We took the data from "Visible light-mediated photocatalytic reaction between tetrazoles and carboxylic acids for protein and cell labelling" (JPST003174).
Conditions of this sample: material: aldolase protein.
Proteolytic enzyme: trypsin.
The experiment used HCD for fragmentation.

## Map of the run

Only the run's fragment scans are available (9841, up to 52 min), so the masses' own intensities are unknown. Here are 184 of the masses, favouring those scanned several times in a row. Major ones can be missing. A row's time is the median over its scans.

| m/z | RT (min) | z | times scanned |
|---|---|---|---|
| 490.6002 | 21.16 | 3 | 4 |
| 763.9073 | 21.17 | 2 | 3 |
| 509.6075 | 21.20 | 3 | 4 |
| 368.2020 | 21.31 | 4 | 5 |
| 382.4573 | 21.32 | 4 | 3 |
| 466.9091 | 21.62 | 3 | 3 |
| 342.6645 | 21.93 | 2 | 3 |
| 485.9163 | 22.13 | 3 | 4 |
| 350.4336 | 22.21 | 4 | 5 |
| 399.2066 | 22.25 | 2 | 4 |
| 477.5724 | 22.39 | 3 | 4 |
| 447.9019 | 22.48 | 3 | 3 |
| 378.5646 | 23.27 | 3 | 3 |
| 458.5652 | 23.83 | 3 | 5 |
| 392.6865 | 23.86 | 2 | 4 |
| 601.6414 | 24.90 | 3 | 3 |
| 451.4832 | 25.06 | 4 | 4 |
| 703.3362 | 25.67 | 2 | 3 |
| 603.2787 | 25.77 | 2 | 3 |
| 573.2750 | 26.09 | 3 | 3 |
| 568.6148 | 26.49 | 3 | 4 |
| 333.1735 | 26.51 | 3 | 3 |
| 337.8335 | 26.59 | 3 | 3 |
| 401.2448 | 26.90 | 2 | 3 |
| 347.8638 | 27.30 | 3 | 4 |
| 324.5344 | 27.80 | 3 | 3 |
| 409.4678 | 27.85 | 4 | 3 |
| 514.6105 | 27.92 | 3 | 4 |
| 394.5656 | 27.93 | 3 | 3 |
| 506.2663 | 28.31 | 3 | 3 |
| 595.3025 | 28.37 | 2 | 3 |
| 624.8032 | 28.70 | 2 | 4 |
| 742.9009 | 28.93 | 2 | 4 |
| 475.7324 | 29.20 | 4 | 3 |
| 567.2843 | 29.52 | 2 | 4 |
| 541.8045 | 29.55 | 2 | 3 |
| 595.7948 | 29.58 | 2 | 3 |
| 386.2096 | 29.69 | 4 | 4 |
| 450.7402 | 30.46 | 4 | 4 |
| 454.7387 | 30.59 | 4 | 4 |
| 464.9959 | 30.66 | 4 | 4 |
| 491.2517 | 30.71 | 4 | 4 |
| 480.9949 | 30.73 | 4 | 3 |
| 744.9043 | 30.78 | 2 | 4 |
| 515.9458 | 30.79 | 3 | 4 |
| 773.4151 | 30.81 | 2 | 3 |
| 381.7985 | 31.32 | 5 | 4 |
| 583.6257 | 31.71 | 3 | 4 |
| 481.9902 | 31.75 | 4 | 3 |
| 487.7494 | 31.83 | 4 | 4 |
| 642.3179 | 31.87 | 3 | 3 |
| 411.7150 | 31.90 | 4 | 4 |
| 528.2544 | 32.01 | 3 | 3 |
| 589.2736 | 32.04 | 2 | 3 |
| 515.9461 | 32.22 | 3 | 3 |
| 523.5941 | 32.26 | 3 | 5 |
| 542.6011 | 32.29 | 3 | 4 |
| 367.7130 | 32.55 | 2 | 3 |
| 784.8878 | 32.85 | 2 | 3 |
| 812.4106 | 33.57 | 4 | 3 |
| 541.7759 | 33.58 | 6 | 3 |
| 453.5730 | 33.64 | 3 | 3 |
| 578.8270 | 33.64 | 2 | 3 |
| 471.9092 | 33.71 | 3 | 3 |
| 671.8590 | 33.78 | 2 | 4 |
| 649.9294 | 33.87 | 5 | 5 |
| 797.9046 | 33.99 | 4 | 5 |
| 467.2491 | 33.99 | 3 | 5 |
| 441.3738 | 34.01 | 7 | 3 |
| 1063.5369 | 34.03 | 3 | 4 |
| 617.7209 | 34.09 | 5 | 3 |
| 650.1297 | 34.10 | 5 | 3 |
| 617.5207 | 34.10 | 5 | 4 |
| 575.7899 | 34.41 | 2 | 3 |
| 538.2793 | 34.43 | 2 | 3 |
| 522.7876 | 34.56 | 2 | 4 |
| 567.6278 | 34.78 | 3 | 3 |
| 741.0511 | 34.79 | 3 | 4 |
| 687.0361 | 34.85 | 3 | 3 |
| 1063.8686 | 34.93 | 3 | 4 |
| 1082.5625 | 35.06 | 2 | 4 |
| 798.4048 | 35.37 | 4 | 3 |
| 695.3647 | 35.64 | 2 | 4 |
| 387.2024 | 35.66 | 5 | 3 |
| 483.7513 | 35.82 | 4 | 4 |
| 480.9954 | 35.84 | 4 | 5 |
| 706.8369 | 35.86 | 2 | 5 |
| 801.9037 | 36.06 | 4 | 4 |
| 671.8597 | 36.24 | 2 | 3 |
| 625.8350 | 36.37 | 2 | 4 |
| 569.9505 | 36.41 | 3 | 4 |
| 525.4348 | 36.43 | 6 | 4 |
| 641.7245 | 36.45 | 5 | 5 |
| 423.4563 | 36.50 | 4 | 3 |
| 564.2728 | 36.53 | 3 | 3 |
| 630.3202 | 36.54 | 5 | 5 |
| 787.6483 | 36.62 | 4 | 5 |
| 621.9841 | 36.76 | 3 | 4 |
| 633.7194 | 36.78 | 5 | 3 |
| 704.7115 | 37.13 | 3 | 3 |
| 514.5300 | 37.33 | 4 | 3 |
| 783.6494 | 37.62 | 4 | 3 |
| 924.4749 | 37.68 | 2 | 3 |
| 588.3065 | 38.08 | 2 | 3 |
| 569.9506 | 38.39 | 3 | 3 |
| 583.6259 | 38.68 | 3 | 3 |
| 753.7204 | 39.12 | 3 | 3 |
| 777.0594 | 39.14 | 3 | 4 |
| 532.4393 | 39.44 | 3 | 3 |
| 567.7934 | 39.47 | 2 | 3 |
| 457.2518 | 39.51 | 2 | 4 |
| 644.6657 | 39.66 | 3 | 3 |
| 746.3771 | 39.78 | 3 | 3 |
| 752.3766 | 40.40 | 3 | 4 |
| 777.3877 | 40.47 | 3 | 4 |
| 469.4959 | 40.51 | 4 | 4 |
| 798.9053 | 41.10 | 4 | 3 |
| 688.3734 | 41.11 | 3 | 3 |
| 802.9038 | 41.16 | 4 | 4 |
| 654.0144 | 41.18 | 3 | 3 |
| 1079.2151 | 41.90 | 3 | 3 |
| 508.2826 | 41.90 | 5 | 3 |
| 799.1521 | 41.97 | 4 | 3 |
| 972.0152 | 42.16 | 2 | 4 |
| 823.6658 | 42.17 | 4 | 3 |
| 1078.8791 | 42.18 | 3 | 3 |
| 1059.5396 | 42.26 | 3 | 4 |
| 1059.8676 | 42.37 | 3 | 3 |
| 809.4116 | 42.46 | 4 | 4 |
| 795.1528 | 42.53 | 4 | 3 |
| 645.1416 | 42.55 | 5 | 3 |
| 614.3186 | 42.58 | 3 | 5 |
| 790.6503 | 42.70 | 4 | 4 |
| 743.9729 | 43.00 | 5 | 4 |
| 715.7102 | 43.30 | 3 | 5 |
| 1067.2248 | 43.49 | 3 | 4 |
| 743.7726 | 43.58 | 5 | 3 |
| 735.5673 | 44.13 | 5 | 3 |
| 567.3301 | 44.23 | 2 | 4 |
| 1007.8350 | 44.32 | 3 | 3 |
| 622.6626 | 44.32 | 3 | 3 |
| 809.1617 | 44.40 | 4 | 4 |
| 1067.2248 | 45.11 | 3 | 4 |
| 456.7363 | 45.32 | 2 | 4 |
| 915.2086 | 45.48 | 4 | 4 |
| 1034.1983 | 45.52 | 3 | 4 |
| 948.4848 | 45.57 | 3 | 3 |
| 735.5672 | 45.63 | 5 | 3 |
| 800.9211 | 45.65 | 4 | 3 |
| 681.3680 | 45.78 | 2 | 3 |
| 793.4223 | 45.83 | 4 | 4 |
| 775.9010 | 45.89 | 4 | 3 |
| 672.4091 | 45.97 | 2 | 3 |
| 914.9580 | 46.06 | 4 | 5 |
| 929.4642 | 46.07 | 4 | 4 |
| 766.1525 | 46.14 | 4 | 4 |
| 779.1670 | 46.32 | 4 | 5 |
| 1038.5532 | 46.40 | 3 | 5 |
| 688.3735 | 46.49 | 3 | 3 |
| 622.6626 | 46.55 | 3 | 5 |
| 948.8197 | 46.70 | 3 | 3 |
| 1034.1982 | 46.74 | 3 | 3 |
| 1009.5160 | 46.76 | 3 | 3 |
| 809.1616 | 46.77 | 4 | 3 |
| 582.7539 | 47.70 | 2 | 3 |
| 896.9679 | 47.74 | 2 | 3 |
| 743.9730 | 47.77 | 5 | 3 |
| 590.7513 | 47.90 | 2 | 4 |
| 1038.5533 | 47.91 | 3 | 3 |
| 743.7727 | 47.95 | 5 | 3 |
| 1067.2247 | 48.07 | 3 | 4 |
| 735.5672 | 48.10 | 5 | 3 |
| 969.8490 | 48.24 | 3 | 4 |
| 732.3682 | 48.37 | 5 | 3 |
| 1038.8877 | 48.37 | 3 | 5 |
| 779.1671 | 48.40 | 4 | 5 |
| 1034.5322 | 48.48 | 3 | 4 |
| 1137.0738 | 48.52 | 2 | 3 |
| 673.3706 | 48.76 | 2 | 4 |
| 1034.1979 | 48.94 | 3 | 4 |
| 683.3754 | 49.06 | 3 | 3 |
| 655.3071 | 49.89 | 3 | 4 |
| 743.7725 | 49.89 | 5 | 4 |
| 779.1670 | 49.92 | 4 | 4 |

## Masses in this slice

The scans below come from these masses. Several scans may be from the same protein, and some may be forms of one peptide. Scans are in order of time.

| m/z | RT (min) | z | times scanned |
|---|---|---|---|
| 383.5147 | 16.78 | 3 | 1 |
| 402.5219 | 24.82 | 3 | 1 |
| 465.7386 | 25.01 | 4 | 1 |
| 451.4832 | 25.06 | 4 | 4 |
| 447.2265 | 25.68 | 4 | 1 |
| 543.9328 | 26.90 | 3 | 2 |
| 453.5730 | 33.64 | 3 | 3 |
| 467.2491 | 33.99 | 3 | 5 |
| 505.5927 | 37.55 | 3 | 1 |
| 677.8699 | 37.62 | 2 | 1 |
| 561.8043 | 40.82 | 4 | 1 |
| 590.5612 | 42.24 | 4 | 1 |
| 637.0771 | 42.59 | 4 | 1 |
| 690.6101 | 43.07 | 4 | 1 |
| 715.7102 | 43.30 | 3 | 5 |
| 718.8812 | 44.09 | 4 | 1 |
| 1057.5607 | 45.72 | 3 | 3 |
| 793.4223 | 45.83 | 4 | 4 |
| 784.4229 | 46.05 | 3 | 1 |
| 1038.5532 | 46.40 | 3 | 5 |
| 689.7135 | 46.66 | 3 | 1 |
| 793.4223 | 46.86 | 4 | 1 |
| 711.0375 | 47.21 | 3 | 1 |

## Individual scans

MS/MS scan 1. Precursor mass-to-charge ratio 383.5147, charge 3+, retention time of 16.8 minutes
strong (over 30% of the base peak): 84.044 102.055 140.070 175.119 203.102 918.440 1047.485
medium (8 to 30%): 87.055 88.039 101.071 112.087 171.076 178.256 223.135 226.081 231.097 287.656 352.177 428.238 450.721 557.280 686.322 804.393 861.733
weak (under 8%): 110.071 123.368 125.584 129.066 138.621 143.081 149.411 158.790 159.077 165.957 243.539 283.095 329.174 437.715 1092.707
Explained peaks:
- y(1) +R, 175.119
- y(3)++ +NR, 223.135
- y(4)++ +E, 287.656
- y(5)++ +E, 352.177
- y(6) +T, 804.393
- y(7) +N, 918.440
- y(8) +E, 1047.485
- b(2) +TE, 231.097
- y(3)-NH3, 428.238
- y(4)-NH3, 557.280
- y(5)-NH3, 686.322
- y(7)-H2O++, 450.721
- a(2), 203.102
- imm. E-H2O, 84.044
- imm. N, 87.055
- imm. E, 102.055
- imm. R-NH3, 112.087
Candidate: TENTEENRR
Confidence: 99%
Not ruled out: none
Protein: Fructose-bisphosphate aldolase A (ALDOA, P00883)

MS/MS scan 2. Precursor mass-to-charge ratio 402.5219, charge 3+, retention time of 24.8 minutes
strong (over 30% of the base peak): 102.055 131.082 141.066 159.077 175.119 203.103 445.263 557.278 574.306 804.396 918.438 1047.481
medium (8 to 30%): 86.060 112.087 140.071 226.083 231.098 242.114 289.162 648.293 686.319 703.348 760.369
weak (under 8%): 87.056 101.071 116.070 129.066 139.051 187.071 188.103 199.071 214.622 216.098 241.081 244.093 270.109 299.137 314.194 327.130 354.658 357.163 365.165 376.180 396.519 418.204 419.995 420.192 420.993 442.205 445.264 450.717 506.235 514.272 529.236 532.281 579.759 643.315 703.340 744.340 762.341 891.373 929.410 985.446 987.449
Against scan 1, this peptide measures about 57.02 Da heavier. The peaks in common include scan 1's y(1), y(6), y(7) and y(8).
Explained peaks:
- y(1) +R, 175.119
- y(3) +NR, 445.263
- y(4) +E, 574.306
- y(5) +E, 703.348
- y(6) +T, 804.396
- y(7) +N, 918.438
- y(8) +E, 1047.481
- b(2) +GT, 159.077
- y(2)-NH3, 314.194
- y(3)-NH3++, 214.622
- y(4)-NH3, 557.278
- y(5)-NH3, 686.319
- y(7)-H2O++, 450.717
- b(2)-H2O, 141.066
- b(3)-H2O, 270.109
- a(2), 131.082
- parent-H2O+++, 396.519
- internal-NT-CO, 188.103
- internal-TE-CO, 203.103
- internal-NT, 216.098
- internal-EN-H2O, 226.083
- internal-TE, 231.098
- internal-EN, 244.093
- internal-EENR, 529.236
- imm. N, 87.056
- imm. E, 102.055
- imm. R-NH3, 112.087
Candidate: GTENTEENRR
Confidence: 99%
Not ruled out: none
Protein: Fructose-bisphosphate aldolase A (ALDOA, P00883)

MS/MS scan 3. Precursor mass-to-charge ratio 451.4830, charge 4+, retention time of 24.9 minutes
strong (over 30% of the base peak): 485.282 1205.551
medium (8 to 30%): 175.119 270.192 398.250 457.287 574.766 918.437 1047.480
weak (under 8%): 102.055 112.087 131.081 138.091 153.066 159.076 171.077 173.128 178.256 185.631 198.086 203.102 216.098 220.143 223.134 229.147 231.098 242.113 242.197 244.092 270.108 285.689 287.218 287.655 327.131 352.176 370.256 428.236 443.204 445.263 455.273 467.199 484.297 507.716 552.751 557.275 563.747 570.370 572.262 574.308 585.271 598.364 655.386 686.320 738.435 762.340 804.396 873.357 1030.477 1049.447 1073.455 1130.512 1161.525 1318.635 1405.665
Relative to scan 2, the neutral mass is about 597.36 Da heavier. The peaks in common include that scan's y(1), y(3), y(4), y(6), y(7) and y(8).
Explained peaks:
- y(1) +R, 175.119
- y(3) +NR, 445.263
- y(3)++, 223.134
- y(4) +E, 574.308
- y(4)++, 287.655
- y(5)++ +E, 352.176
- y(6) +T, 804.396
- y(7) +N, 918.437
- y(8) +E, 1047.480
- y(9)++ +T, 574.766
- y(10) +G, 1205.551
- y(11) +I, 1318.635
- y(12) +S, 1405.665
- b(2) +RL, 270.192
- b(3) +Q, 398.250
- b(4) +S, 485.282
- b(5) +I, 598.364
- b(6) +G, 655.386
- y(3)-NH3, 428.236
- y(4)-NH3, 557.275
- y(5)-NH3, 686.320
- y(9)-H2O, 1130.512
- a(2), 242.197
- a(3), 370.256
- a(4), 457.287
- a(5), 570.370
- internal-GT-CO, 131.081
- internal-GT, 159.076
- internal-QS-H2O, 198.086
- internal-TE-CO, 203.102
- internal-QS, 216.098
- internal-TE, 231.098
- internal-EN, 244.092
- imm. E, 102.055
- imm. R-NH3, 112.087
Candidate: RLQSIGTENTEENRR
Confidence: 99%
Not ruled out: none
Protein: Fructose-bisphosphate aldolase A (ALDOA, P00883)

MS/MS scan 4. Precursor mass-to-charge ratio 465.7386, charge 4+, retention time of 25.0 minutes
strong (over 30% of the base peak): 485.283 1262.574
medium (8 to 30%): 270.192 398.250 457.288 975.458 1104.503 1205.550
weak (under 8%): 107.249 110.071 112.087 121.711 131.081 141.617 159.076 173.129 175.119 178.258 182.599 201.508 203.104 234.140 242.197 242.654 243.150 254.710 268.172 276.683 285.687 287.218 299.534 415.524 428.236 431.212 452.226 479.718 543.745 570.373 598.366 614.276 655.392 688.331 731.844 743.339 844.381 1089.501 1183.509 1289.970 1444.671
Explained peaks:
- y(1) +R, 175.119
- y(6)++, 431.212
- y(7) +N, 975.458
- y(8) +E, 1104.503
- y(9) +T, 1205.550
- y(10) +G, 1262.574
- y(11)++ +I, 688.331
- y(12)++ +S, 731.844
- b(2) +RL, 270.192
- b(3) +Q, 398.250
- b(4) +S, 485.283
- b(5) +I, 598.366
- b(6) +G, 655.392
- y(3)-NH3, 428.236
- y(5)-NH3, 743.339
- y(7)-NH3++, 479.718
- y(8)-H2O++, 543.745
- y(12)-H2O, 1444.671
- b(4)-H2O++, 234.140
- a(2), 242.197
- a(4), 457.288
- a(5), 570.373
- internal-GT-CO, 131.081
- internal-GT, 159.076
- imm. R-NH3, 112.087
Candidate: RLQSIGTENTE(cam)ENRR
Confidence: 35%
Not ruled out: RLQSIGTENTEE(cam)NRR - 35%
Protein: Fructose-bisphosphate aldolase A (ALDOA, P00883), if the peptide is right

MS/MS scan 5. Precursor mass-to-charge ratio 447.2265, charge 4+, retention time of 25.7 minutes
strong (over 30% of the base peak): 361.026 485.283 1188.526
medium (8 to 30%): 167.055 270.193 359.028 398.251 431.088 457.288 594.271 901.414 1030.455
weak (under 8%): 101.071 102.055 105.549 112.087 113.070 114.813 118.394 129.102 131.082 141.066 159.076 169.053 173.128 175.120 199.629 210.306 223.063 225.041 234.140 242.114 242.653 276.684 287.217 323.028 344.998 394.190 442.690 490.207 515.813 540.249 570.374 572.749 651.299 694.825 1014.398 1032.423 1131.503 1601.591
Compared with scan 3, this peptide measures about 17.03 Da lighter. Shared peaks include that scan's b(2), b(3), b(4) and y(1). Moved by the same mass: scan 3's y(7) to 901.414, y(8) to 1030.455, y(10) to 1188.526.
Explained peaks:
- y(1) +R, 175.120
- y(6)++, 394.190
- y(7) +N, 901.414
- y(8) +E, 1030.455
- y(9) +T, 1131.503
- y(10) +G, 1188.526
- y(12)++ +SI, 694.825
- b(2) +RL, 270.193
- b(3) +Q, 398.251
- b(3)++, 199.629
- b(4) +S, 485.283
- y(4)-NH3, 540.249
- b(4)-H2O++, 234.140
- a(4), 457.288
- internal-GT-CO, 131.082
- internal-GT-H2O, 141.066
- internal-GT, 159.076
- imm. Q, 101.071
- imm. E, 102.055
- imm. R-NH3, 112.087
Candidate: RLQSIGTENTEEN(-nh3)RR
Confidence: 70%
Not ruled out: none
Protein: Fructose-bisphosphate aldolase A (ALDOA, P00883), if the peptide is right

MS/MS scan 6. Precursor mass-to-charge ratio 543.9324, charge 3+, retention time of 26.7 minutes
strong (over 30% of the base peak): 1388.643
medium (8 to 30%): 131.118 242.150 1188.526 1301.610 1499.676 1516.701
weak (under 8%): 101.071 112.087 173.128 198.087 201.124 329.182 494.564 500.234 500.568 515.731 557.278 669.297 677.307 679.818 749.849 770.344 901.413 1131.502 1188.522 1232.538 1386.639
Explained peaks:
- y(4), 557.278
- y(7) +NTE, 901.413
- y(8)++ +E, 515.731
- y(9) +T, 1131.502
- y(10) +G, 1188.526
- y(11) +I, 1301.610
- y(12) +S, 1388.643
- y(13) +Q, 1516.701
- b(2) +LQ, 242.150
- b(3) +S, 329.182
- y(5)-NH3, 669.297
- y(6)-NH3, 770.344
- y(13)-NH3, 1499.676
- y(13)-H2O++, 749.849
- internal-SI-CO, 173.128
- internal-SI, 201.124
- imm. Q, 101.071
- imm. R-NH3, 112.087
Candidate: LQSIGTENTEEN(-nh3)RR
Confidence: 70%
Not ruled out: none
Protein: Fructose-bisphosphate aldolase A (ALDOA, P00883), if the peptide is right

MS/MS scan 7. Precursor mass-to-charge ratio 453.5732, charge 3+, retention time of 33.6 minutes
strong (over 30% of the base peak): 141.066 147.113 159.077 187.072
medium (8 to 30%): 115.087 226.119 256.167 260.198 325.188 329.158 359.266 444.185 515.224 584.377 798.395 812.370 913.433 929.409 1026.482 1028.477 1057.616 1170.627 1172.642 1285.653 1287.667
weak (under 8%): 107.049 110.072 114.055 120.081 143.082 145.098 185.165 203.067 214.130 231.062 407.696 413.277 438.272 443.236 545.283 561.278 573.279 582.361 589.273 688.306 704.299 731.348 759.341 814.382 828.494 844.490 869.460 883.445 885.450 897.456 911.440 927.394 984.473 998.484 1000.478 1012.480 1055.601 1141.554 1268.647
Explained peaks:
- y(1) +K, 147.113
- y(2) +I, 260.198
- y(3) +V, 359.266
- y(5) +PQ, 584.377
- y(7) +P(ox)F, 844.490
- y(9) +GR, 1057.616
- y(10) +D, 1172.642
- y(11) +D, 1287.667
- b(2) +AD, 187.072
- b(5) +DGR, 515.224
- a(2), 159.077
- internal-PQV, 325.188
- internal-DGR, 329.158
- internal-PQVI, 438.272
- internal-DDGR, 444.185
- imm. F, 120.081
Candidate: ADDGRP(ox)FPQVIK
Confidence: 40%
Not ruled out: ADDGRPFP(ox)QVIK - 35%
Protein: Fructose-bisphosphate aldolase A (ALDOA, P00883), if the peptide is right

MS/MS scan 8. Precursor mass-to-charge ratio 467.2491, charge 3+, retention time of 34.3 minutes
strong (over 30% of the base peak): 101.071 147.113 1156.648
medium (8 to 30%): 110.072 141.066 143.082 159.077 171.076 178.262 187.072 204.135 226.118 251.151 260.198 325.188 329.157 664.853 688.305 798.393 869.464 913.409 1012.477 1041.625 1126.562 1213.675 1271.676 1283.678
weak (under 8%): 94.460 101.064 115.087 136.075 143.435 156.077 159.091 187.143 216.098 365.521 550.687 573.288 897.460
Explained peaks:
- y(1) +K, 147.113
- y(2) +I, 260.198
- y(9), 1041.625
- y(10) +D(cam), 1213.675
- y(11)++ +D, 664.853
- b(2) +AD, 187.072
- b(8), 913.409
- a(2), 159.077
- internal-PQV, 325.188
- imm. Q, 101.071
Candidate: ADD(cam)GRPFPQVIK
Confidence: 70%
Not ruled out: none
Protein: Fructose-bisphosphate aldolase A (ALDOA, P00883), if the peptide is right

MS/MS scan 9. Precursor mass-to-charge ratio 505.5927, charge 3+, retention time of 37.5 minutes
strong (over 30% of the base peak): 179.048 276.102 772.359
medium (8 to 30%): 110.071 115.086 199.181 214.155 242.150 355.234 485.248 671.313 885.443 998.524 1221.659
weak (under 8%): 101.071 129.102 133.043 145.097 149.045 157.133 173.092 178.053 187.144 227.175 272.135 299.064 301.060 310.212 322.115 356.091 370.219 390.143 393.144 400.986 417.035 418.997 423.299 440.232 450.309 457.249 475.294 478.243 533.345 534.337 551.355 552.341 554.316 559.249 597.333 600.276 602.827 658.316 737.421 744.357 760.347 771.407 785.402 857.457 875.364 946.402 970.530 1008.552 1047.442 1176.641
Explained peaks:
- y(1) +C(cam), 179.048
- y(2) +P, 276.102
- y(3) +N, 390.143
- y(6) +DRV, 760.347
- y(7) +D, 875.364
- y(8) +A, 946.402
- y(9) +T, 1047.442
- b(2) +QL, 242.150
- b(3) +L, 355.234
- b(4)-H2O, 450.309
- b(5)-H2O, 551.355
- b(5)-NH3, 552.341
- b(7)-H2O, 737.421
- b(9)-H2O, 1008.552
- b(10)-H2O++, 554.316
- b(11)-H2O, 1221.659
- a(1), 101.071
- a(2), 214.155
- internal-TA-CO, 145.097
- internal-TA, 173.092
- internal-LL-CO, 199.181
- internal-LL, 227.175
- internal-DR, 272.135
- internal-RVN, 370.219
- internal-DRVN, 485.248
- imm. C(cam), 133.043
Candidate: QLLLTADDRVNPC(cam)
Confidence: 99%
Not ruled out: none
Protein: Fructose-bisphosphate aldolase A (ALDOA, P00883)

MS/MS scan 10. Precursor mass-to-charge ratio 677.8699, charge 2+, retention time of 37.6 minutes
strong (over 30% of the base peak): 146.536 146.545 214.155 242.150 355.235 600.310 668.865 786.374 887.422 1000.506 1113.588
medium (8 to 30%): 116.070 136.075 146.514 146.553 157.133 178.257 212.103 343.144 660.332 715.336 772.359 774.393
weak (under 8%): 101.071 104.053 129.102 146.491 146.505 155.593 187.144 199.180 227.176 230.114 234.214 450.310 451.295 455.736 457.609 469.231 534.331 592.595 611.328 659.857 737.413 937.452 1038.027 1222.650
Against scan 9, the neutral mass is about 160.03 Da lighter. Recurring here: that scan's b(2) and b(3). Shifted by that mass: scan 9's y(2) to 116.070 (y(1) here), y(3) to 230.114 (y(2) here), y(6) to 600.310 (y(5) here), y(7) to 715.336 (y(6) here), y(8) to 786.374 (y(7) here).
Explained peaks:
- y(1) +P, 116.070
- y(2) +N, 230.114
- y(5) +DRV, 600.310
- y(6) +D, 715.336
- y(7) +A, 786.374
- y(8) +T, 887.422
- y(9) +L, 1000.506
- y(10) +L, 1113.588
- b(2) +QL, 242.150
- b(3) +L, 355.235
- y(2)-H2O, 212.103
- b(4)-H2O, 450.310
- b(4)-NH3, 451.295
- b(7)-H2O, 737.413
- b(11)-NH3, 1222.650
- b(11)-H2O++, 611.328
- a(1), 101.071
- a(2), 214.155
- parent-H2O++, 668.865
- internal-LL-CO, 199.180
- internal-LL, 227.176
Candidate: QLLLTADDRVNP
Confidence: 99%
Not ruled out: none
Protein: Fructose-bisphosphate aldolase A (ALDOA, P00883)

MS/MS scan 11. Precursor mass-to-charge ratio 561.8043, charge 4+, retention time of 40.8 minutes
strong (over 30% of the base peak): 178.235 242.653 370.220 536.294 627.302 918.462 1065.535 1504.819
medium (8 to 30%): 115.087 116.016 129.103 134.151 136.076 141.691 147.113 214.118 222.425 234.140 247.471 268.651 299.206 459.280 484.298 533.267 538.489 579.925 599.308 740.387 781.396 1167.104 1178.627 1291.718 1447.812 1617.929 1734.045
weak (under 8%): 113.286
Explained peaks:
- y(1) +K, 147.113
- y(6), 781.396
- y(7) +H, 918.462
- y(8) +F, 1065.535
- y(8)++, 533.267
- y(9) +L, 1178.627
- y(10) +I, 1291.718
- y(12) +GV, 1447.812
- y(13) +G, 1504.819
- y(14) +I, 1617.929
- b(3) +RVN, 370.220
- b(4)++ +P, 234.140
- b(5) +C(cam), 627.302
- b(6) +I, 740.387
- y(1)-H2O, 129.103
- a(5), 599.308
- internal-VN, 214.118
- imm. Y, 136.076
Candidate: RVNPC(cam)IGGVILFHETLYQK
Confidence: 99%
Not ruled out: none
Protein: Fructose-bisphosphate aldolase A (ALDOA, P00883)

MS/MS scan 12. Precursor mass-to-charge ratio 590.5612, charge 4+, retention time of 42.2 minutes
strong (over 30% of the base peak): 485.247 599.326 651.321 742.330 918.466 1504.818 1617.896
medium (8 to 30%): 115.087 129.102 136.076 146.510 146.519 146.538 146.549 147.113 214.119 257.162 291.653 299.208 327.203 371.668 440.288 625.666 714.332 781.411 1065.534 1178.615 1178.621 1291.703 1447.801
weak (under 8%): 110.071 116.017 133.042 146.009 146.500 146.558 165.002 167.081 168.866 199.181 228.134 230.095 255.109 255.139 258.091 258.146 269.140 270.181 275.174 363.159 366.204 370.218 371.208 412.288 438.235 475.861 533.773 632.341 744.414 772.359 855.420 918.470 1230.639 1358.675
Against scan 11, this peptide measures about 115.03 Da heavier. Shared peaks include scan 11's y(6), y(7), y(8), y(9), y(10), y(12), y(13) and y(14). Moved by the same mass, divided by the ion's charge: scan 11's b(3) to 485.247 (b(4) here), b(4)++ to 291.653 (b(5)++ here), b(5) to 742.330 (b(6) here), b(6) to 855.420 (b(7) here).
Explained peaks:
- y(1) +K, 147.113
- y(2) +Q, 275.174
- y(3) +Y, 438.235
- y(6) +ETL, 781.411
- y(7) +H, 918.470
- y(8) +F, 1065.534
- y(9) +L, 1178.621
- y(10) +I, 1291.703
- y(12) +GV, 1447.801
- y(13) +G, 1504.818
- y(14) +I, 1617.896
- y(16)+++ +PC(cam), 625.666
- b(3) +DRV, 371.208
- b(4) +N, 485.247
- b(5)++ +P, 291.653
- b(6) +C(cam), 742.330
- b(6)++, 371.668
- b(7) +I, 855.420
- y(1)-H2O, 129.102
- y(2)-H2O, 257.162
- y(2)-NH3, 258.146
- b(2)-NH3, 255.109
- b(6)-NH3++, 363.159
- a(6), 714.332
- internal-VN, 214.119
- internal-IGG, 228.134
- internal-PC(cam)-CO, 230.095
- internal-PC(cam), 258.091
- internal-GVI, 270.181
- internal-IGGV, 327.203
- internal-RVN, 370.218
- imm. H, 110.071
- imm. C(cam), 133.042
- imm. Y, 136.076
Candidate: DRVNPC(cam)IGGVILFHETLYQK
Confidence: 99%
Not ruled out: none
Protein: Fructose-bisphosphate aldolase A (ALDOA, P00883)

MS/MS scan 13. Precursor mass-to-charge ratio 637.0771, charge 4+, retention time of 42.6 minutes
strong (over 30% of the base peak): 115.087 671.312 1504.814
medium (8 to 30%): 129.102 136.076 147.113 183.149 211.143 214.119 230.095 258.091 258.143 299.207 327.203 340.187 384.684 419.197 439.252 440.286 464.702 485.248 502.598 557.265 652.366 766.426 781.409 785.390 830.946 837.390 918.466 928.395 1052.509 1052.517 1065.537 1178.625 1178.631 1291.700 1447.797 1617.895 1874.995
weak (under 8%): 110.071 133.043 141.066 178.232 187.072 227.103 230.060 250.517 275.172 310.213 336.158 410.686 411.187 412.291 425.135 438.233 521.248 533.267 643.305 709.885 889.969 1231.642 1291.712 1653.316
Relative to scan 12, this peptide measures about 186.06 Da heavier. Shared peaks include scan 12's y(6), y(7), y(8), y(9), y(10), y(12), y(13) and y(14). Shifted by that mass, divided by the ion's charge: that scan's b(3) to 557.265 (b(5) here), b(4) to 671.312 (b(6) here), b(5)++ to 384.684 (b(7)++ here), b(6) to 928.395 (b(8) here), b(6)++ to 464.702 (b(8)++ here).
Explained peaks:
- y(1) +K, 147.113
- y(2) +Q, 275.172
- y(3) +Y, 438.233
- y(5) +TL, 652.366
- y(6) +E, 781.409
- y(7) +H, 918.466
- y(8) +F, 1065.537
- y(8)++, 533.267
- y(9) +L, 1178.625
- y(10) +I, 1291.700
- y(12) +GV, 1447.797
- y(13) +G, 1504.814
- y(14) +I, 1617.895
- y(16) +PC(cam), 1874.995
- b(2) +AD, 187.072
- b(5) +DRV, 557.265
- b(6) +N, 671.312
- b(6)++, 336.158
- b(7)++ +P, 384.684
- b(8) +C(cam), 928.395
- b(8)++, 464.702
- b(9)++ +I, 521.248
- y(1)-H2O, 129.102
- y(2)-NH3, 258.143
- internal-VN, 214.119
- internal-PC(cam)-CO, 230.095
- internal-PC(cam), 258.091
- internal-IGGV, 327.203
- internal-DRVN, 485.248
- imm. H, 110.071
- imm. C(cam), 133.043
- imm. Y, 136.076
Candidate: ADDRVNPC(cam)IGGVILFHETLYQK
Confidence: 99%
Not ruled out: none
Protein: Fructose-bisphosphate aldolase A (ALDOA, P00883)

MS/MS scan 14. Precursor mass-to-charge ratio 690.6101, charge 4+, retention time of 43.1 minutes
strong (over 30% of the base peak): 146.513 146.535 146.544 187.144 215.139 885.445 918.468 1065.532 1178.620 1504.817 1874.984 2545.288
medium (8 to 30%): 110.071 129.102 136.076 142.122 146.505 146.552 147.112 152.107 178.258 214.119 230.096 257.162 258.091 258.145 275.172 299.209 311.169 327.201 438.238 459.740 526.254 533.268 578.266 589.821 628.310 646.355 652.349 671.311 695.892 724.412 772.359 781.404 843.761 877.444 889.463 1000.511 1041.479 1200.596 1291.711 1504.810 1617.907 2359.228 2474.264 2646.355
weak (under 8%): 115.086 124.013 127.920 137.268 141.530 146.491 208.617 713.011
Against scan 13, the neutral mass is about 214.13 Da heavier. The peaks in common include that scan's y(7), y(8), y(8)++, y(9), y(10), y(13), y(14) and y(16). Moved by the same mass, divided by the ion's charge: that scan's b(6) to 885.445 (b(8) here), b(9)++ to 628.310 (b(11)++ here).
Explained peaks:
- y(1) +K, 147.112
- y(2) +Q, 275.172
- y(3) +Y, 438.238
- y(6) +ETL, 781.404
- y(7) +H, 918.468
- y(7)++, 459.740
- y(8) +F, 1065.532
- y(8)++, 533.268
- y(9) +L, 1178.620
- y(9)++, 589.821
- y(10) +I, 1291.711
- y(10)++, 646.355
- y(11)++ +V, 695.892
- y(12)++ +G, 724.412
- y(13) +G, 1504.817
- y(14) +I, 1617.907
- y(15)++ +C(cam), 889.463
- y(16) +P, 1874.984
- y(20), 2359.228
- y(21) +D, 2474.264
- y(22) +A, 2545.288
- y(23) +T, 2646.355
- b(2) +LT, 215.139
- b(8), 885.445
- b(11)++ +PC(cam)I, 628.310
- y(1)-H2O, 129.102
- y(2)-H2O, 257.162
- y(2)-NH3, 258.145
- a(2), 187.144
- internal-VN, 214.119
- internal-PC(cam)-CO, 230.096
- internal-PC(cam), 258.091
- internal-VNP, 311.169
- internal-IGGV, 327.201
- imm. H, 110.071
- imm. Y, 136.076
Candidate: LTADDRVNPC(cam)IGGVILFHETLYQK
Confidence: 99%
Not ruled out: none
Protein: Fructose-bisphosphate aldolase A (ALDOA, P00883)

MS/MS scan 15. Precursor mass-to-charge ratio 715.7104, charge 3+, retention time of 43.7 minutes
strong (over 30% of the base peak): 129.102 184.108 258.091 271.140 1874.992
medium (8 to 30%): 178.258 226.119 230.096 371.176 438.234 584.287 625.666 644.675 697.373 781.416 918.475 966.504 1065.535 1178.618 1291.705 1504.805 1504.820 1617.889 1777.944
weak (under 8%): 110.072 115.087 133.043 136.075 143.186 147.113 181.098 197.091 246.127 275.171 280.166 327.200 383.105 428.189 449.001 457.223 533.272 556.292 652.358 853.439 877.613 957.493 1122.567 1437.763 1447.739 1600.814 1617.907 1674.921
Explained peaks: no assignments
Candidate: none found

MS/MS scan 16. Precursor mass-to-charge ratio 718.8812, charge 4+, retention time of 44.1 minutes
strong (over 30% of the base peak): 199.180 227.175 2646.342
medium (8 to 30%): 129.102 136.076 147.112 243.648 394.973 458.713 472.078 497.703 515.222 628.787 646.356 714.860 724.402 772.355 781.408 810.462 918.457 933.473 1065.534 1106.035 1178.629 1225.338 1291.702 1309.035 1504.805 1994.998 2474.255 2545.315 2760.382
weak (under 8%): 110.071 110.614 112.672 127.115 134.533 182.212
Against scan 14, this peptide measures about 113.08 Da heavier. The peaks in common include scan 14's y(9), y(10), y(10)++, y(12)++, y(13), y(21), y(22) and y(23).
Explained peaks:
- y(1) +K, 147.112
- y(6), 781.408
- y(7) +H, 918.457
- y(8) +F, 1065.534
- y(9) +L, 1178.629
- y(10) +I, 1291.702
- y(10)++, 646.356
- y(12)++ +GV, 724.402
- y(13) +G, 1504.805
- y(21), 2474.255
- y(22) +A, 2545.315
- y(23) +T, 2646.342
- b(2) +LL, 227.175
- y(1)-H2O, 129.102
- a(2), 199.180
- internal-FHET, 515.222
- imm. H, 110.071
- imm. Y, 136.076
Candidate: LLTADDRVNPC(cam)IGGVILFHETLYQK
Confidence: 90%
Not ruled out: none
Protein: Fructose-bisphosphate aldolase A (ALDOA, P00883)

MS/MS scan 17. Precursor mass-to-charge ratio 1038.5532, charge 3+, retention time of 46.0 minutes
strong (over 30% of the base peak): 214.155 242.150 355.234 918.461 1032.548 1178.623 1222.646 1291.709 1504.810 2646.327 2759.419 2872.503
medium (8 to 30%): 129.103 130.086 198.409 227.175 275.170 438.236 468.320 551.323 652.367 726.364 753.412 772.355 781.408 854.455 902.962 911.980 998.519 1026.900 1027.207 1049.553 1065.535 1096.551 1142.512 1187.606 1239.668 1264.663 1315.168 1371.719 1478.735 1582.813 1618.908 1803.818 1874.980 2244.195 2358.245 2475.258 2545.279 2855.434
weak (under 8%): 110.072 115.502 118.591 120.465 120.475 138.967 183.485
Relative to scan 16, this peptide measures about 241.14 Da heavier. Recurring here: scan 16's y(6), y(7), y(8), y(9), y(10), y(13), y(22) and y(23). Shifted by that mass: scan 16's b(2) to 468.320 (b(4) here).
Explained peaks:
- y(2) +QK, 275.170
- y(3) +Y, 438.236
- y(4) +L, 551.323
- y(5) +T, 652.367
- y(6) +E, 781.408
- y(7) +H, 918.461
- y(8) +F, 1065.535
- y(9) +L, 1178.623
- y(10) +I, 1291.709
- y(13) +GGV, 1504.810
- y(16) +PC(cam)I, 1874.980
- y(19) +RVN, 2244.195
- y(22) +ADD, 2545.279
- y(23) +T, 2646.327
- y(24) +L, 2759.419
- y(25) +L, 2872.503
- b(2) +QL, 242.150
- b(3) +L, 355.234
- b(4) +L, 468.320
- b(11), 1239.668
- b(17)++, 911.980
- y(1)-H2O, 129.103
- y(1)-NH3, 130.086
- y(23)-NH3++, 1315.168
- y(24)-NH3++, 1371.719
- y(25)-NH3, 2855.434
- b(11)-NH3, 1222.646
- b(13)-H2O, 1478.735
- b(17)-H2O++, 902.962
- a(2), 214.155
- parent-H2O+++, 1032.548
- internal-LL, 227.175
- imm. H, 110.072
Candidate: QLLLTADDRVNPC(cam)IGGVILFHETLYQK
Confidence: 99%
Not ruled out: none
Protein: Fructose-bisphosphate aldolase A (ALDOA, P00883)

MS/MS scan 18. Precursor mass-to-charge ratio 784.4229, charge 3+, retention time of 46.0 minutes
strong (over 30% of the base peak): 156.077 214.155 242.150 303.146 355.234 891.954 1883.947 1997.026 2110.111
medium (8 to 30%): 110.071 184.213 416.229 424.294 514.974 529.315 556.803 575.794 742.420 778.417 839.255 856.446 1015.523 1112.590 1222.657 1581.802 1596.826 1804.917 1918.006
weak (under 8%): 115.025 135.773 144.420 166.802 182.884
Relative to scan 17, the neutral mass is about 762.39 Da lighter. The peaks in common include scan 17's b(2) and b(3). Shifted by that mass: that scan's y(8) to 303.146 (y(2) here), y(9) to 416.229 (y(3) here), y(10) to 529.315 (y(4) here), y(13) to 742.420 (y(7) here), y(16) to 1112.590 (y(10) here).
Explained peaks:
- y(1) +H, 156.077
- y(2) +F, 303.146
- y(3) +L, 416.229
- y(4) +I, 529.315
- y(7) +GGV, 742.420
- y(10) +PC(cam)I, 1112.590
- y(10)++, 556.803
- y(14), 1596.826
- y(16)++ +AD, 891.954
- y(17) +T, 1883.947
- y(18) +L, 1997.026
- y(19) +L, 2110.111
- b(2) +QL, 242.150
- b(3) +L, 355.234
- b(11)-NH3, 1222.657
- b(17)-H2O, 1804.917
- b(18)-H2O, 1918.006
- a(2), 214.155
- parent-H2O+++, 778.417
- imm. H, 110.071
Candidate: QLLLTADDRVNPC(cam)IGGVILFH
Confidence: 99%
Not ruled out: none
Protein: Fructose-bisphosphate aldolase A (ALDOA, P00883)

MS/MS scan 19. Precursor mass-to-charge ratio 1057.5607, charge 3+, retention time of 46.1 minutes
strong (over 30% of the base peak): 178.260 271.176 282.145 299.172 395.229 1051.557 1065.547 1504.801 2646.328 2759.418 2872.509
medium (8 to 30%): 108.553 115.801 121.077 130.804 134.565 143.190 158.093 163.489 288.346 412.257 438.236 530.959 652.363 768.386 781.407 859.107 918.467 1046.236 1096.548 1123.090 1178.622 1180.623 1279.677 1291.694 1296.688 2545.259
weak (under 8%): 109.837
Explained peaks:
- y(3) +YQK, 438.236
- y(5) +TL, 652.363
- y(6) +E, 781.407
- y(7) +H, 918.467
- y(8) +F, 1065.547
- y(9) +L, 1178.622
- y(10) +I, 1291.694
- y(13) +GGV, 1504.801
- y(22), 2545.259
- y(23) +T, 2646.328
- y(24) +L, 2759.418
- y(25) +L, 2872.509
- b(2) +(cam)-QL, 299.172
- b(3) +L, 412.257
- b(11), 1296.688
- b(2)-NH3, 282.145
- b(3)-NH3, 395.229
- b(11)-NH3, 1279.677
- b(13)-H2O++, 768.386
- a(1), 158.093
- a(2), 271.176
- parent-H2O+++, 1051.557
Candidate: (cam)-QLLLTADDRVNPC(cam)IGGVILFHETLYQK
Confidence: 45%
Not ruled out: none
Protein: Fructose-bisphosphate aldolase A (ALDOA, P00883), if the peptide is right

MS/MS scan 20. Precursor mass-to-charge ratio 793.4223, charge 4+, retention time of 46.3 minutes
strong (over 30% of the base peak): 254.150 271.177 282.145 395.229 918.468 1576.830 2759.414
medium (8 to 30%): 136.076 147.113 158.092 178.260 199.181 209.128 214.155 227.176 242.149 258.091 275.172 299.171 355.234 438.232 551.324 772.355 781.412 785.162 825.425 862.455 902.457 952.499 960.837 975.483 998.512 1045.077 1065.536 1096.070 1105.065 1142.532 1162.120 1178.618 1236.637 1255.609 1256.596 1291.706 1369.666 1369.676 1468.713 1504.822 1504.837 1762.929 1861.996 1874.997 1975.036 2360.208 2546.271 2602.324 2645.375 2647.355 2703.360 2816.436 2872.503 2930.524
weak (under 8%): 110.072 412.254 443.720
Relative to scan 17, this peptide measures about 57.02 Da heavier. Shared peaks include that scan's y(7), y(8), y(9), y(10), y(13), y(16), y(24) and y(25). Shifted by that mass: scan 17's b(2) to 299.171, b(3) to 412.254.
Explained peaks:
- y(1) +K, 147.113
- y(2) +Q, 275.172
- y(3) +Y, 438.232
- y(4) +L, 551.324
- y(6) +ET, 781.412
- y(7) +H, 918.468
- y(8) +F, 1065.536
- y(9) +L, 1178.618
- y(10) +I, 1291.706
- y(13) +GGV, 1504.822
- y(16) +PC(cam)I, 1874.997
- y(21)+++, 825.425
- y(24) +LTA, 2759.414
- y(25) +L, 2872.503
- b(2) +(cam)-QL, 299.171
- b(3) +L, 412.254
- b(15)++, 862.455
- b(2)-NH3, 282.145
- b(3)-NH3, 395.229
- b(18)-H2O, 1975.036
- b(23)-H2O, 2602.324
- a(1), 158.092
- a(2), 271.177
- internal-LL-CO, 199.181
- internal-LL, 227.176
- internal-PC(cam), 258.091
- imm. H, 110.072
- imm. Y, 136.076
Candidate: (cam)-QLLLTADDRVNPC(cam)IGGVILFHETLYQK
Confidence: 70%
Not ruled out: none
Protein: Fructose-bisphosphate aldolase A (ALDOA, P00883), if the peptide is right

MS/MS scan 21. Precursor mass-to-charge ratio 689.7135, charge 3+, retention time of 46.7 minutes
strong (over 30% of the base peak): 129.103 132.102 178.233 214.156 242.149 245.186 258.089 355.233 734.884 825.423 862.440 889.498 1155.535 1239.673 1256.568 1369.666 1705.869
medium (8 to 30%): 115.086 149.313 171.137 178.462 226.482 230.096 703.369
Against scan 18, this peptide measures about 284.13 Da lighter. Recurring here: scan 18's b(2) and b(3). Shifted by that mass: that scan's y(3) to 132.102 (y(1) here), y(4) to 245.186 (y(2) here).
Explained peaks:
- y(1) +L, 132.102
- y(2) +I, 245.186
- b(2) +QL, 242.149
- b(3) +L, 355.233
- b(11), 1239.673
- b(16)++, 862.440
- b(15)-NH3++, 825.423
- b(16)-H2O, 1705.869
- a(2), 214.156
- internal-PC(cam)-CO, 230.096
- internal-PC(cam), 258.089
Candidate: QLLLTADDRVNPC(cam)IGGVIL
Confidence: 90%
Not ruled out: none
Protein: Fructose-bisphosphate aldolase A (ALDOA, P00883)

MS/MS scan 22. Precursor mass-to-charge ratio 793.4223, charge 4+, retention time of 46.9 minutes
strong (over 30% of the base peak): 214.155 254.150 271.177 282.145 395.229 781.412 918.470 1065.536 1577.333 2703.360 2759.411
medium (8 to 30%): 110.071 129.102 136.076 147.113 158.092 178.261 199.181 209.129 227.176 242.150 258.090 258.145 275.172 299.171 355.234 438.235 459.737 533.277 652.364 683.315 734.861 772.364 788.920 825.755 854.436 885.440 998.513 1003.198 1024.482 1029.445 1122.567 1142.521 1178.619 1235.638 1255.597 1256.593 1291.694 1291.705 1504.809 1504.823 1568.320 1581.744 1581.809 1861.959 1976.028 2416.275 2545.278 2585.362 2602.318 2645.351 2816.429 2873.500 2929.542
Explained peaks:
- y(1) +K, 147.113
- y(2) +Q, 275.172
- y(3) +Y, 438.235
- y(5) +TL, 652.364
- y(6) +E, 781.412
- y(7) +H, 918.470
- y(7)++, 459.737
- y(8) +F, 1065.536
- y(8)++, 533.277
- y(9) +L, 1178.619
- y(10) +I, 1291.705
- y(13) +GGV, 1504.809
- y(22), 2545.278
- y(24) +LT, 2759.411
- b(2) +(cam)-QL, 299.171
- y(1)-H2O, 129.102
- y(2)-NH3, 258.145
- b(2)-NH3, 282.145
- b(3)-NH3, 395.229
- b(17)-H2O, 1861.959
- b(18)-NH3, 1976.028
- b(23)-H2O, 2602.318
- a(1), 158.092
- a(2), 271.177
- parent-H2O++++, 788.920
- internal-LL-CO, 199.181
- internal-LL, 227.176
- internal-PC(cam), 258.090
- imm. H, 110.071
- imm. Y, 136.076
Candidate: (cam)-QLLLTADDRVNPC(cam)IGGVILFHETLYQK
Confidence: 30%
Not ruled out: QLLLTADD(cam)RVNPC(cam)IGGVILFHETLYQK - 20%; QLLLTAD(cam)DRVNPC(cam)IGGVILFHETLYQK - 15%
Protein: Fructose-bisphosphate aldolase A (ALDOA, P00883), if the peptide is right

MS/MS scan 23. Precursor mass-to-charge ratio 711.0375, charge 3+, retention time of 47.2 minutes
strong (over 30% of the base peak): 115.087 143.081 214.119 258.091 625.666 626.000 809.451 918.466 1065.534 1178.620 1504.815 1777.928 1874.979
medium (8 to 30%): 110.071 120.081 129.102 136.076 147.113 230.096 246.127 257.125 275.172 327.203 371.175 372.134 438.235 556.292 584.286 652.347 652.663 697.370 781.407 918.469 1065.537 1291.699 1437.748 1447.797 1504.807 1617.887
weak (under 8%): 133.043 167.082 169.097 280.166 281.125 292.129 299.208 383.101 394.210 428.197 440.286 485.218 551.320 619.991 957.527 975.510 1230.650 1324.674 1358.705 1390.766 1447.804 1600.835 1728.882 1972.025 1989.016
Relative to scan 11, this peptide measures about 113.10 Da lighter. Shared peaks include that scan's y(1), y(6), y(7), y(8), y(9), y(10), y(12) and y(13). Moved by the same mass: that scan's b(3) to 257.125 (b(2) here).
Explained peaks:
- y(1) +K, 147.113
- y(2) +Q, 275.172
- y(3) +Y, 438.235
- y(4) +L, 551.320
- y(6) +ET, 781.407
- y(7) +H, 918.469
- y(8) +F, 1065.537
- y(9) +L, 1178.620
- y(10) +I, 1291.699
- y(11) +V, 1390.766
- y(12) +G, 1447.797
- y(13) +G, 1504.815
- y(14) +I, 1617.887
- y(14)++, 809.451
- y(15) +C(cam), 1777.928
- y(16) +P, 1874.979
- y(16)+++, 625.666
- y(17) +N, 1989.016
- b(1) +(carb)-V, 143.081
- b(2) +N, 257.125
- y(1)-H2O, 129.102
- a(1), 115.087
- internal-GGV, 214.119
- internal-PC(cam)-CO, 230.096
- internal-PC(cam), 258.091
- internal-YQ, 292.129
- internal-IGGV, 327.203
- internal-PC(cam)I, 371.175
- internal-NPC(cam), 372.134
- internal-PC(cam)IG, 428.197
- internal-NPC(cam)I, 485.218
- internal-PC(cam)IGGV, 584.286
- imm. H, 110.071
- imm. F, 120.081
- imm. C(cam), 133.043
- imm. Y, 136.076
- y(16)+++ isotope, 626.000
Candidate: (carb)-VNPC(cam)IGGVILFHETLYQK
Confidence: 85%
Not ruled out: none
Protein: Fructose-bisphosphate aldolase A (ALDOA, P00883)

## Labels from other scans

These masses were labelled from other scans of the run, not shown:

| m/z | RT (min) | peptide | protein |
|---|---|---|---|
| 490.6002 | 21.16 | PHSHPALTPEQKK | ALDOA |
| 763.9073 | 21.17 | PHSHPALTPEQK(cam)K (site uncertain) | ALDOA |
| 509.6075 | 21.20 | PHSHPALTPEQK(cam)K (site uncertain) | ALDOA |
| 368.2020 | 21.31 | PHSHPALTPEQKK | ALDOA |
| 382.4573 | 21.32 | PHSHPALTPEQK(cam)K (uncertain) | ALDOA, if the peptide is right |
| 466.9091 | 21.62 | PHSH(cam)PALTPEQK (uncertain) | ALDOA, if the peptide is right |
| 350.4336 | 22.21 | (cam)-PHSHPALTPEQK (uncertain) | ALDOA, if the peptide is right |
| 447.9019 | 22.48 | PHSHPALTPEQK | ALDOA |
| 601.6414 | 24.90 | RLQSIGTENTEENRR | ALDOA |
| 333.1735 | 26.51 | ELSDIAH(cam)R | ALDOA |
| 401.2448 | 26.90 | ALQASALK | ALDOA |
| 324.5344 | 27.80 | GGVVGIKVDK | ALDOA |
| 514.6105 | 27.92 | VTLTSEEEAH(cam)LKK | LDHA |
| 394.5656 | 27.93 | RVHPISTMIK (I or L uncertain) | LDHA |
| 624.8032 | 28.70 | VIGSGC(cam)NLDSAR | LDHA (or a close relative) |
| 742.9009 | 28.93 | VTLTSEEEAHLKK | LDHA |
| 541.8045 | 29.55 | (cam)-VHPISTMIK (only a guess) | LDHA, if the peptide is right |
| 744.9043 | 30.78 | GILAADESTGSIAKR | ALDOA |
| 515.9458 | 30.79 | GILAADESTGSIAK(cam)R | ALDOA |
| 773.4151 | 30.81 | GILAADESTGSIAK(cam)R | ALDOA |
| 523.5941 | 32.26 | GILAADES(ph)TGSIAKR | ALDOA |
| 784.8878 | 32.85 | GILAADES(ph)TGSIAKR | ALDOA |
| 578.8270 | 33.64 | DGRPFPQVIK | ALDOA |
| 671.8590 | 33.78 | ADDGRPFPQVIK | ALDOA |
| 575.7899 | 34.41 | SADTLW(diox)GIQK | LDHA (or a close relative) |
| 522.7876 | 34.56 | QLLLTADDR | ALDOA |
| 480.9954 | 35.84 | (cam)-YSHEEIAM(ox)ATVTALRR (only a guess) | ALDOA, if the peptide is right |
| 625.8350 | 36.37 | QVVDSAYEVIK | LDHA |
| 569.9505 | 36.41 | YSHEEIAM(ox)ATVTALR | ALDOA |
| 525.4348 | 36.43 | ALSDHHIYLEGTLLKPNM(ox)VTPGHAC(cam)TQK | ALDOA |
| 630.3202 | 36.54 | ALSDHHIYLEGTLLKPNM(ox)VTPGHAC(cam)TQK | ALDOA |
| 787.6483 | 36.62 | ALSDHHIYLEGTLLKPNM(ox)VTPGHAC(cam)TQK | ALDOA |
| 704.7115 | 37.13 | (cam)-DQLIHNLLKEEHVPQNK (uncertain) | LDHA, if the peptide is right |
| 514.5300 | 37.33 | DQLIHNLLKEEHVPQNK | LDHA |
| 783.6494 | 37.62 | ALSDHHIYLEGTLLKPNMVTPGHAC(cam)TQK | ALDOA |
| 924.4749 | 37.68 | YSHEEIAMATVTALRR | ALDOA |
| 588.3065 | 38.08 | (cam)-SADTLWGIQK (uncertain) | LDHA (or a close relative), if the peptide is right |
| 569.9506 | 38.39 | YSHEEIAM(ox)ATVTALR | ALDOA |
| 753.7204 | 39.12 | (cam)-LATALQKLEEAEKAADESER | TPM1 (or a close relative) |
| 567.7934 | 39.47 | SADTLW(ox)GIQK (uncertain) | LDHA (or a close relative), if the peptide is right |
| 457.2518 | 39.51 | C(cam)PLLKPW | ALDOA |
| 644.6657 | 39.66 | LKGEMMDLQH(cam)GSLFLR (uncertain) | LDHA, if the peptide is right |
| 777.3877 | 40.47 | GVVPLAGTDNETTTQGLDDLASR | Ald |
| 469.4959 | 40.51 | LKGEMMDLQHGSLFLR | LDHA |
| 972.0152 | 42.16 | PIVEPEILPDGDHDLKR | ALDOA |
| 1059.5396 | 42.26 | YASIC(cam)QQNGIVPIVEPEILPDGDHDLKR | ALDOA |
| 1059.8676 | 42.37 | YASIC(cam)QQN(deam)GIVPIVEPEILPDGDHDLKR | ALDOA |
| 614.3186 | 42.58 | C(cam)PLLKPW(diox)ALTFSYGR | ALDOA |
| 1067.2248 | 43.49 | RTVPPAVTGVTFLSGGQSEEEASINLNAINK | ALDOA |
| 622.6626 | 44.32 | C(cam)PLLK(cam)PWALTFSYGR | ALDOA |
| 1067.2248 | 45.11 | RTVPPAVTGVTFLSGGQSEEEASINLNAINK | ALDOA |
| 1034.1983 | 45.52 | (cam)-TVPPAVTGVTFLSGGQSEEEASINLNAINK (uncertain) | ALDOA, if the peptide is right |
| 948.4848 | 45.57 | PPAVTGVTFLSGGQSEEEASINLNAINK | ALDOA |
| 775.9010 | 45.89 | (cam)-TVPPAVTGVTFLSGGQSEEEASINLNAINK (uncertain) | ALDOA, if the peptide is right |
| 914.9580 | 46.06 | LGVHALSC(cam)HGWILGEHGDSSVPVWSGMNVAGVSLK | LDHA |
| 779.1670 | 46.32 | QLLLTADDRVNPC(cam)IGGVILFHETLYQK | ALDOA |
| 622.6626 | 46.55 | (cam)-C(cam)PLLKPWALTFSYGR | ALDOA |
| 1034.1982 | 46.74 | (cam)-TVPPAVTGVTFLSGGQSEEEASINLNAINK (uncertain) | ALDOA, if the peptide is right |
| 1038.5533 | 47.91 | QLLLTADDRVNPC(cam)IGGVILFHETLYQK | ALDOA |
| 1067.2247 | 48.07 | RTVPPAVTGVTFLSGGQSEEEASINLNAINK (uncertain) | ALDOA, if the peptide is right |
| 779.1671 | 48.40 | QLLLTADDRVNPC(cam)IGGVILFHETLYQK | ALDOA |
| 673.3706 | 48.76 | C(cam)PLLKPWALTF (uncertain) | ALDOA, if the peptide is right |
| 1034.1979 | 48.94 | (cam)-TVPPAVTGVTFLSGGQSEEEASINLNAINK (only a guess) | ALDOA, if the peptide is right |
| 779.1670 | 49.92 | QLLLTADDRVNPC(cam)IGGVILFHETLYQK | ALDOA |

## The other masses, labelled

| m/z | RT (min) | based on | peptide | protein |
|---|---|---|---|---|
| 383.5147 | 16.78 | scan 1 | TENTEENRR | ALDOA |
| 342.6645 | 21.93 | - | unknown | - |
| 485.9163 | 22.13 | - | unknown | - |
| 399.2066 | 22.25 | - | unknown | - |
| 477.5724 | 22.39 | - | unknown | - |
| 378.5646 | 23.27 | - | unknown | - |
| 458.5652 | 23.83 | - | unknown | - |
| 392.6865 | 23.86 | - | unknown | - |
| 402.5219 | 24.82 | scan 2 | GTENTEENRR | ALDOA |
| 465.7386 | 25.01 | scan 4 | RLQSIGTENTE(cam)ENRR (only a guess) | ALDOA, if the peptide is right |
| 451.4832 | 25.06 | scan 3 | RLQSIGTENTEENRR | ALDOA |
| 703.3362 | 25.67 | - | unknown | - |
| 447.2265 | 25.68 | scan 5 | RLQSIGTENTEEN(-nh3)RR (uncertain) | ALDOA, if the peptide is right |
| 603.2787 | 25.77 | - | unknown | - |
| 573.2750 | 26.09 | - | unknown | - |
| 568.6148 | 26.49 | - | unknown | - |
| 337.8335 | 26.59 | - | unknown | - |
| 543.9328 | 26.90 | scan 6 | LQSIGTENTEEN(-nh3)RR (uncertain) | ALDOA, if the peptide is right |
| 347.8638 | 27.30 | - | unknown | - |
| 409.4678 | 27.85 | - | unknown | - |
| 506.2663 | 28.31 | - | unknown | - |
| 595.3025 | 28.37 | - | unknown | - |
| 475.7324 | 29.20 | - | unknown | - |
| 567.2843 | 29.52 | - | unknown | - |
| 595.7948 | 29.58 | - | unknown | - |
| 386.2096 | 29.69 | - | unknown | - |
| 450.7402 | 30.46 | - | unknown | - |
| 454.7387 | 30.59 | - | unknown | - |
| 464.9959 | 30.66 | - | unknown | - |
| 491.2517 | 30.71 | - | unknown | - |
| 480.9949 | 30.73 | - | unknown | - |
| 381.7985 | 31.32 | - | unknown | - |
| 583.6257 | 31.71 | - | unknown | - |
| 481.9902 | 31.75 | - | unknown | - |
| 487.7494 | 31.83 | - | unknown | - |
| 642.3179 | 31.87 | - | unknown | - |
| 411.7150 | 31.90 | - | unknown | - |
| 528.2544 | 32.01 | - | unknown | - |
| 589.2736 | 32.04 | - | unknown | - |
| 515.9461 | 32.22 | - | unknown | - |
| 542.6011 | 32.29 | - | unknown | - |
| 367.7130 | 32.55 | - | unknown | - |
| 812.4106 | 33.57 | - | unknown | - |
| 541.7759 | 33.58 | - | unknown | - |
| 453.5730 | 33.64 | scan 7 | ADDGRP(ox)FPQVIK (only a guess) | ALDOA, if the peptide is right |
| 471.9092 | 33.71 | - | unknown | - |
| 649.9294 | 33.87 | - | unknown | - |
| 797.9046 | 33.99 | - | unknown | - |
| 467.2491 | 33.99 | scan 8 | ADD(cam)GRPFPQVIK (uncertain) | ALDOA, if the peptide is right |
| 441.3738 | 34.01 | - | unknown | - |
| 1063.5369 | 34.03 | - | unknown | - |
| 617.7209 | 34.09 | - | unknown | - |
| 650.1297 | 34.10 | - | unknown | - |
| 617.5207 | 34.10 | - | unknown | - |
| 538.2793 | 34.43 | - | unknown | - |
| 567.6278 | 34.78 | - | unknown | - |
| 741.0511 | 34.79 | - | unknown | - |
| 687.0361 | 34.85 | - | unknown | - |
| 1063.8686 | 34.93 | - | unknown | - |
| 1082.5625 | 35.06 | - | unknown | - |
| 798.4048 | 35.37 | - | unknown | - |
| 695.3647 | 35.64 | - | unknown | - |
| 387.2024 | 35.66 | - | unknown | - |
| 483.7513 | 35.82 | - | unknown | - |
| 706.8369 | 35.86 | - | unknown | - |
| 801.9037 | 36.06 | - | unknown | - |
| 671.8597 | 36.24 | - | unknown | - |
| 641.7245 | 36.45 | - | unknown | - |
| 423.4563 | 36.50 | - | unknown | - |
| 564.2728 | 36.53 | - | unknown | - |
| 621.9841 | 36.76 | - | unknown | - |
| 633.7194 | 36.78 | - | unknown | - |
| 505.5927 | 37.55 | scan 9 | QLLLTADDRVNPC(cam) | ALDOA |
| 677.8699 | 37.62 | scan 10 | QLLLTADDRVNP | ALDOA |
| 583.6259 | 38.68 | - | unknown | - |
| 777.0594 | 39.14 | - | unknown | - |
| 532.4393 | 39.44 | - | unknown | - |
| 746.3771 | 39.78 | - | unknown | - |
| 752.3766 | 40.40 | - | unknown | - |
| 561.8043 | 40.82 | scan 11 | RVNPC(cam)IGGVILFHETLYQK | ALDOA |
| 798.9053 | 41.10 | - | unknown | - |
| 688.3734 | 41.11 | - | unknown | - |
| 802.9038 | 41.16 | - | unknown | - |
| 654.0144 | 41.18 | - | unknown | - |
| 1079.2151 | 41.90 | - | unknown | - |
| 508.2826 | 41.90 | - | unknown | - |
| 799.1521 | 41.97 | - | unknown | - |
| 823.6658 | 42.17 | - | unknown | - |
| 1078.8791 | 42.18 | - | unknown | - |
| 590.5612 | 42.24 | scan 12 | DRVNPC(cam)IGGVILFHETLYQK | ALDOA |
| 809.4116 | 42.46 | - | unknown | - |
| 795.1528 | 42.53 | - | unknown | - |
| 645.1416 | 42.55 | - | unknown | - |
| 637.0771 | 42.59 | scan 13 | ADDRVNPC(cam)IGGVILFHETLYQK | ALDOA |
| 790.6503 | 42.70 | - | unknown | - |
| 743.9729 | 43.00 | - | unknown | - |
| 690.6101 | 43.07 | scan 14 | LTADDRVNPC(cam)IGGVILFHETLYQK | ALDOA |
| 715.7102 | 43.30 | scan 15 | unknown | - |
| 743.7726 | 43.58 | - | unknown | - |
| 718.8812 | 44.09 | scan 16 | LLTADDRVNPC(cam)IGGVILFHETLYQK | ALDOA |
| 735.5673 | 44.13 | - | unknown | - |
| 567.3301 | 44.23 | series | probably an ethoxylated polymer, in a series 44.026 Da apart in neutral mass | - |
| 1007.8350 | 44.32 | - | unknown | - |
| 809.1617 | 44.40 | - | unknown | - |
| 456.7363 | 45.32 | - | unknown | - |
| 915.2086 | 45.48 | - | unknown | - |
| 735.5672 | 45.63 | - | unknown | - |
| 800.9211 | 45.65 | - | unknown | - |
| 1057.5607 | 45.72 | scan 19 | (cam)-QLLLTADDRVNPC(cam)IGGVILFHETLYQK (only a guess) | ALDOA, if the peptide is right |
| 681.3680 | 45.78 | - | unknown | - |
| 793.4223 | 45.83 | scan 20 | (cam)-QLLLTADDRVNPC(cam)IGGVILFHETLYQK (uncertain) | ALDOA, if the peptide is right |
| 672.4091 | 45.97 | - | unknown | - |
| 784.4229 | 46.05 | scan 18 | QLLLTADDRVNPC(cam)IGGVILFH | ALDOA |
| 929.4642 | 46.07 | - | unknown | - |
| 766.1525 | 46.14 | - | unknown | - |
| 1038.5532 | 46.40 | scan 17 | QLLLTADDRVNPC(cam)IGGVILFHETLYQK | ALDOA |
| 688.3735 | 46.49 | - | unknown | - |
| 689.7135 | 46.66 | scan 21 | QLLLTADDRVNPC(cam)IGGVIL | ALDOA |
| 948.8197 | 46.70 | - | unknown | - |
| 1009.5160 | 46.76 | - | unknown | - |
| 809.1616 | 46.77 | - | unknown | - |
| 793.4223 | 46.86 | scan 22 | (cam)-QLLLTADDRVNPC(cam)IGGVILFHETLYQK (only a guess) | ALDOA, if the peptide is right |
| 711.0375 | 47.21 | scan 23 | (carb)-VNPC(cam)IGGVILFHETLYQK | ALDOA |
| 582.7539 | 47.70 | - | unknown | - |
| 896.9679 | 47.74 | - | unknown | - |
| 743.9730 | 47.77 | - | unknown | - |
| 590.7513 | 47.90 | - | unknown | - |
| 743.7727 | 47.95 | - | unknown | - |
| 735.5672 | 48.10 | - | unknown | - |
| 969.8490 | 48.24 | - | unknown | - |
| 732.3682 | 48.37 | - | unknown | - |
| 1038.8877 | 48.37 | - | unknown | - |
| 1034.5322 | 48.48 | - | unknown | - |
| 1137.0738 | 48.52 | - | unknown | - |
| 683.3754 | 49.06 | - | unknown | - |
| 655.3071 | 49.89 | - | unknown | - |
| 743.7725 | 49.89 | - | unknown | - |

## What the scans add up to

- Scans 1, 2, 3, 9, 10, 11, 12, 13, 14, 16, 17, 18, 21 and 23: 14 peptides of Fructose-bisphosphate aldolase A (ALDOA, P00883). These scans cover residues 43-57 and 61-87 of its 364 residues. Scans 4, 5, 6, 7, 8, 19, 20 and 22 may belong here too.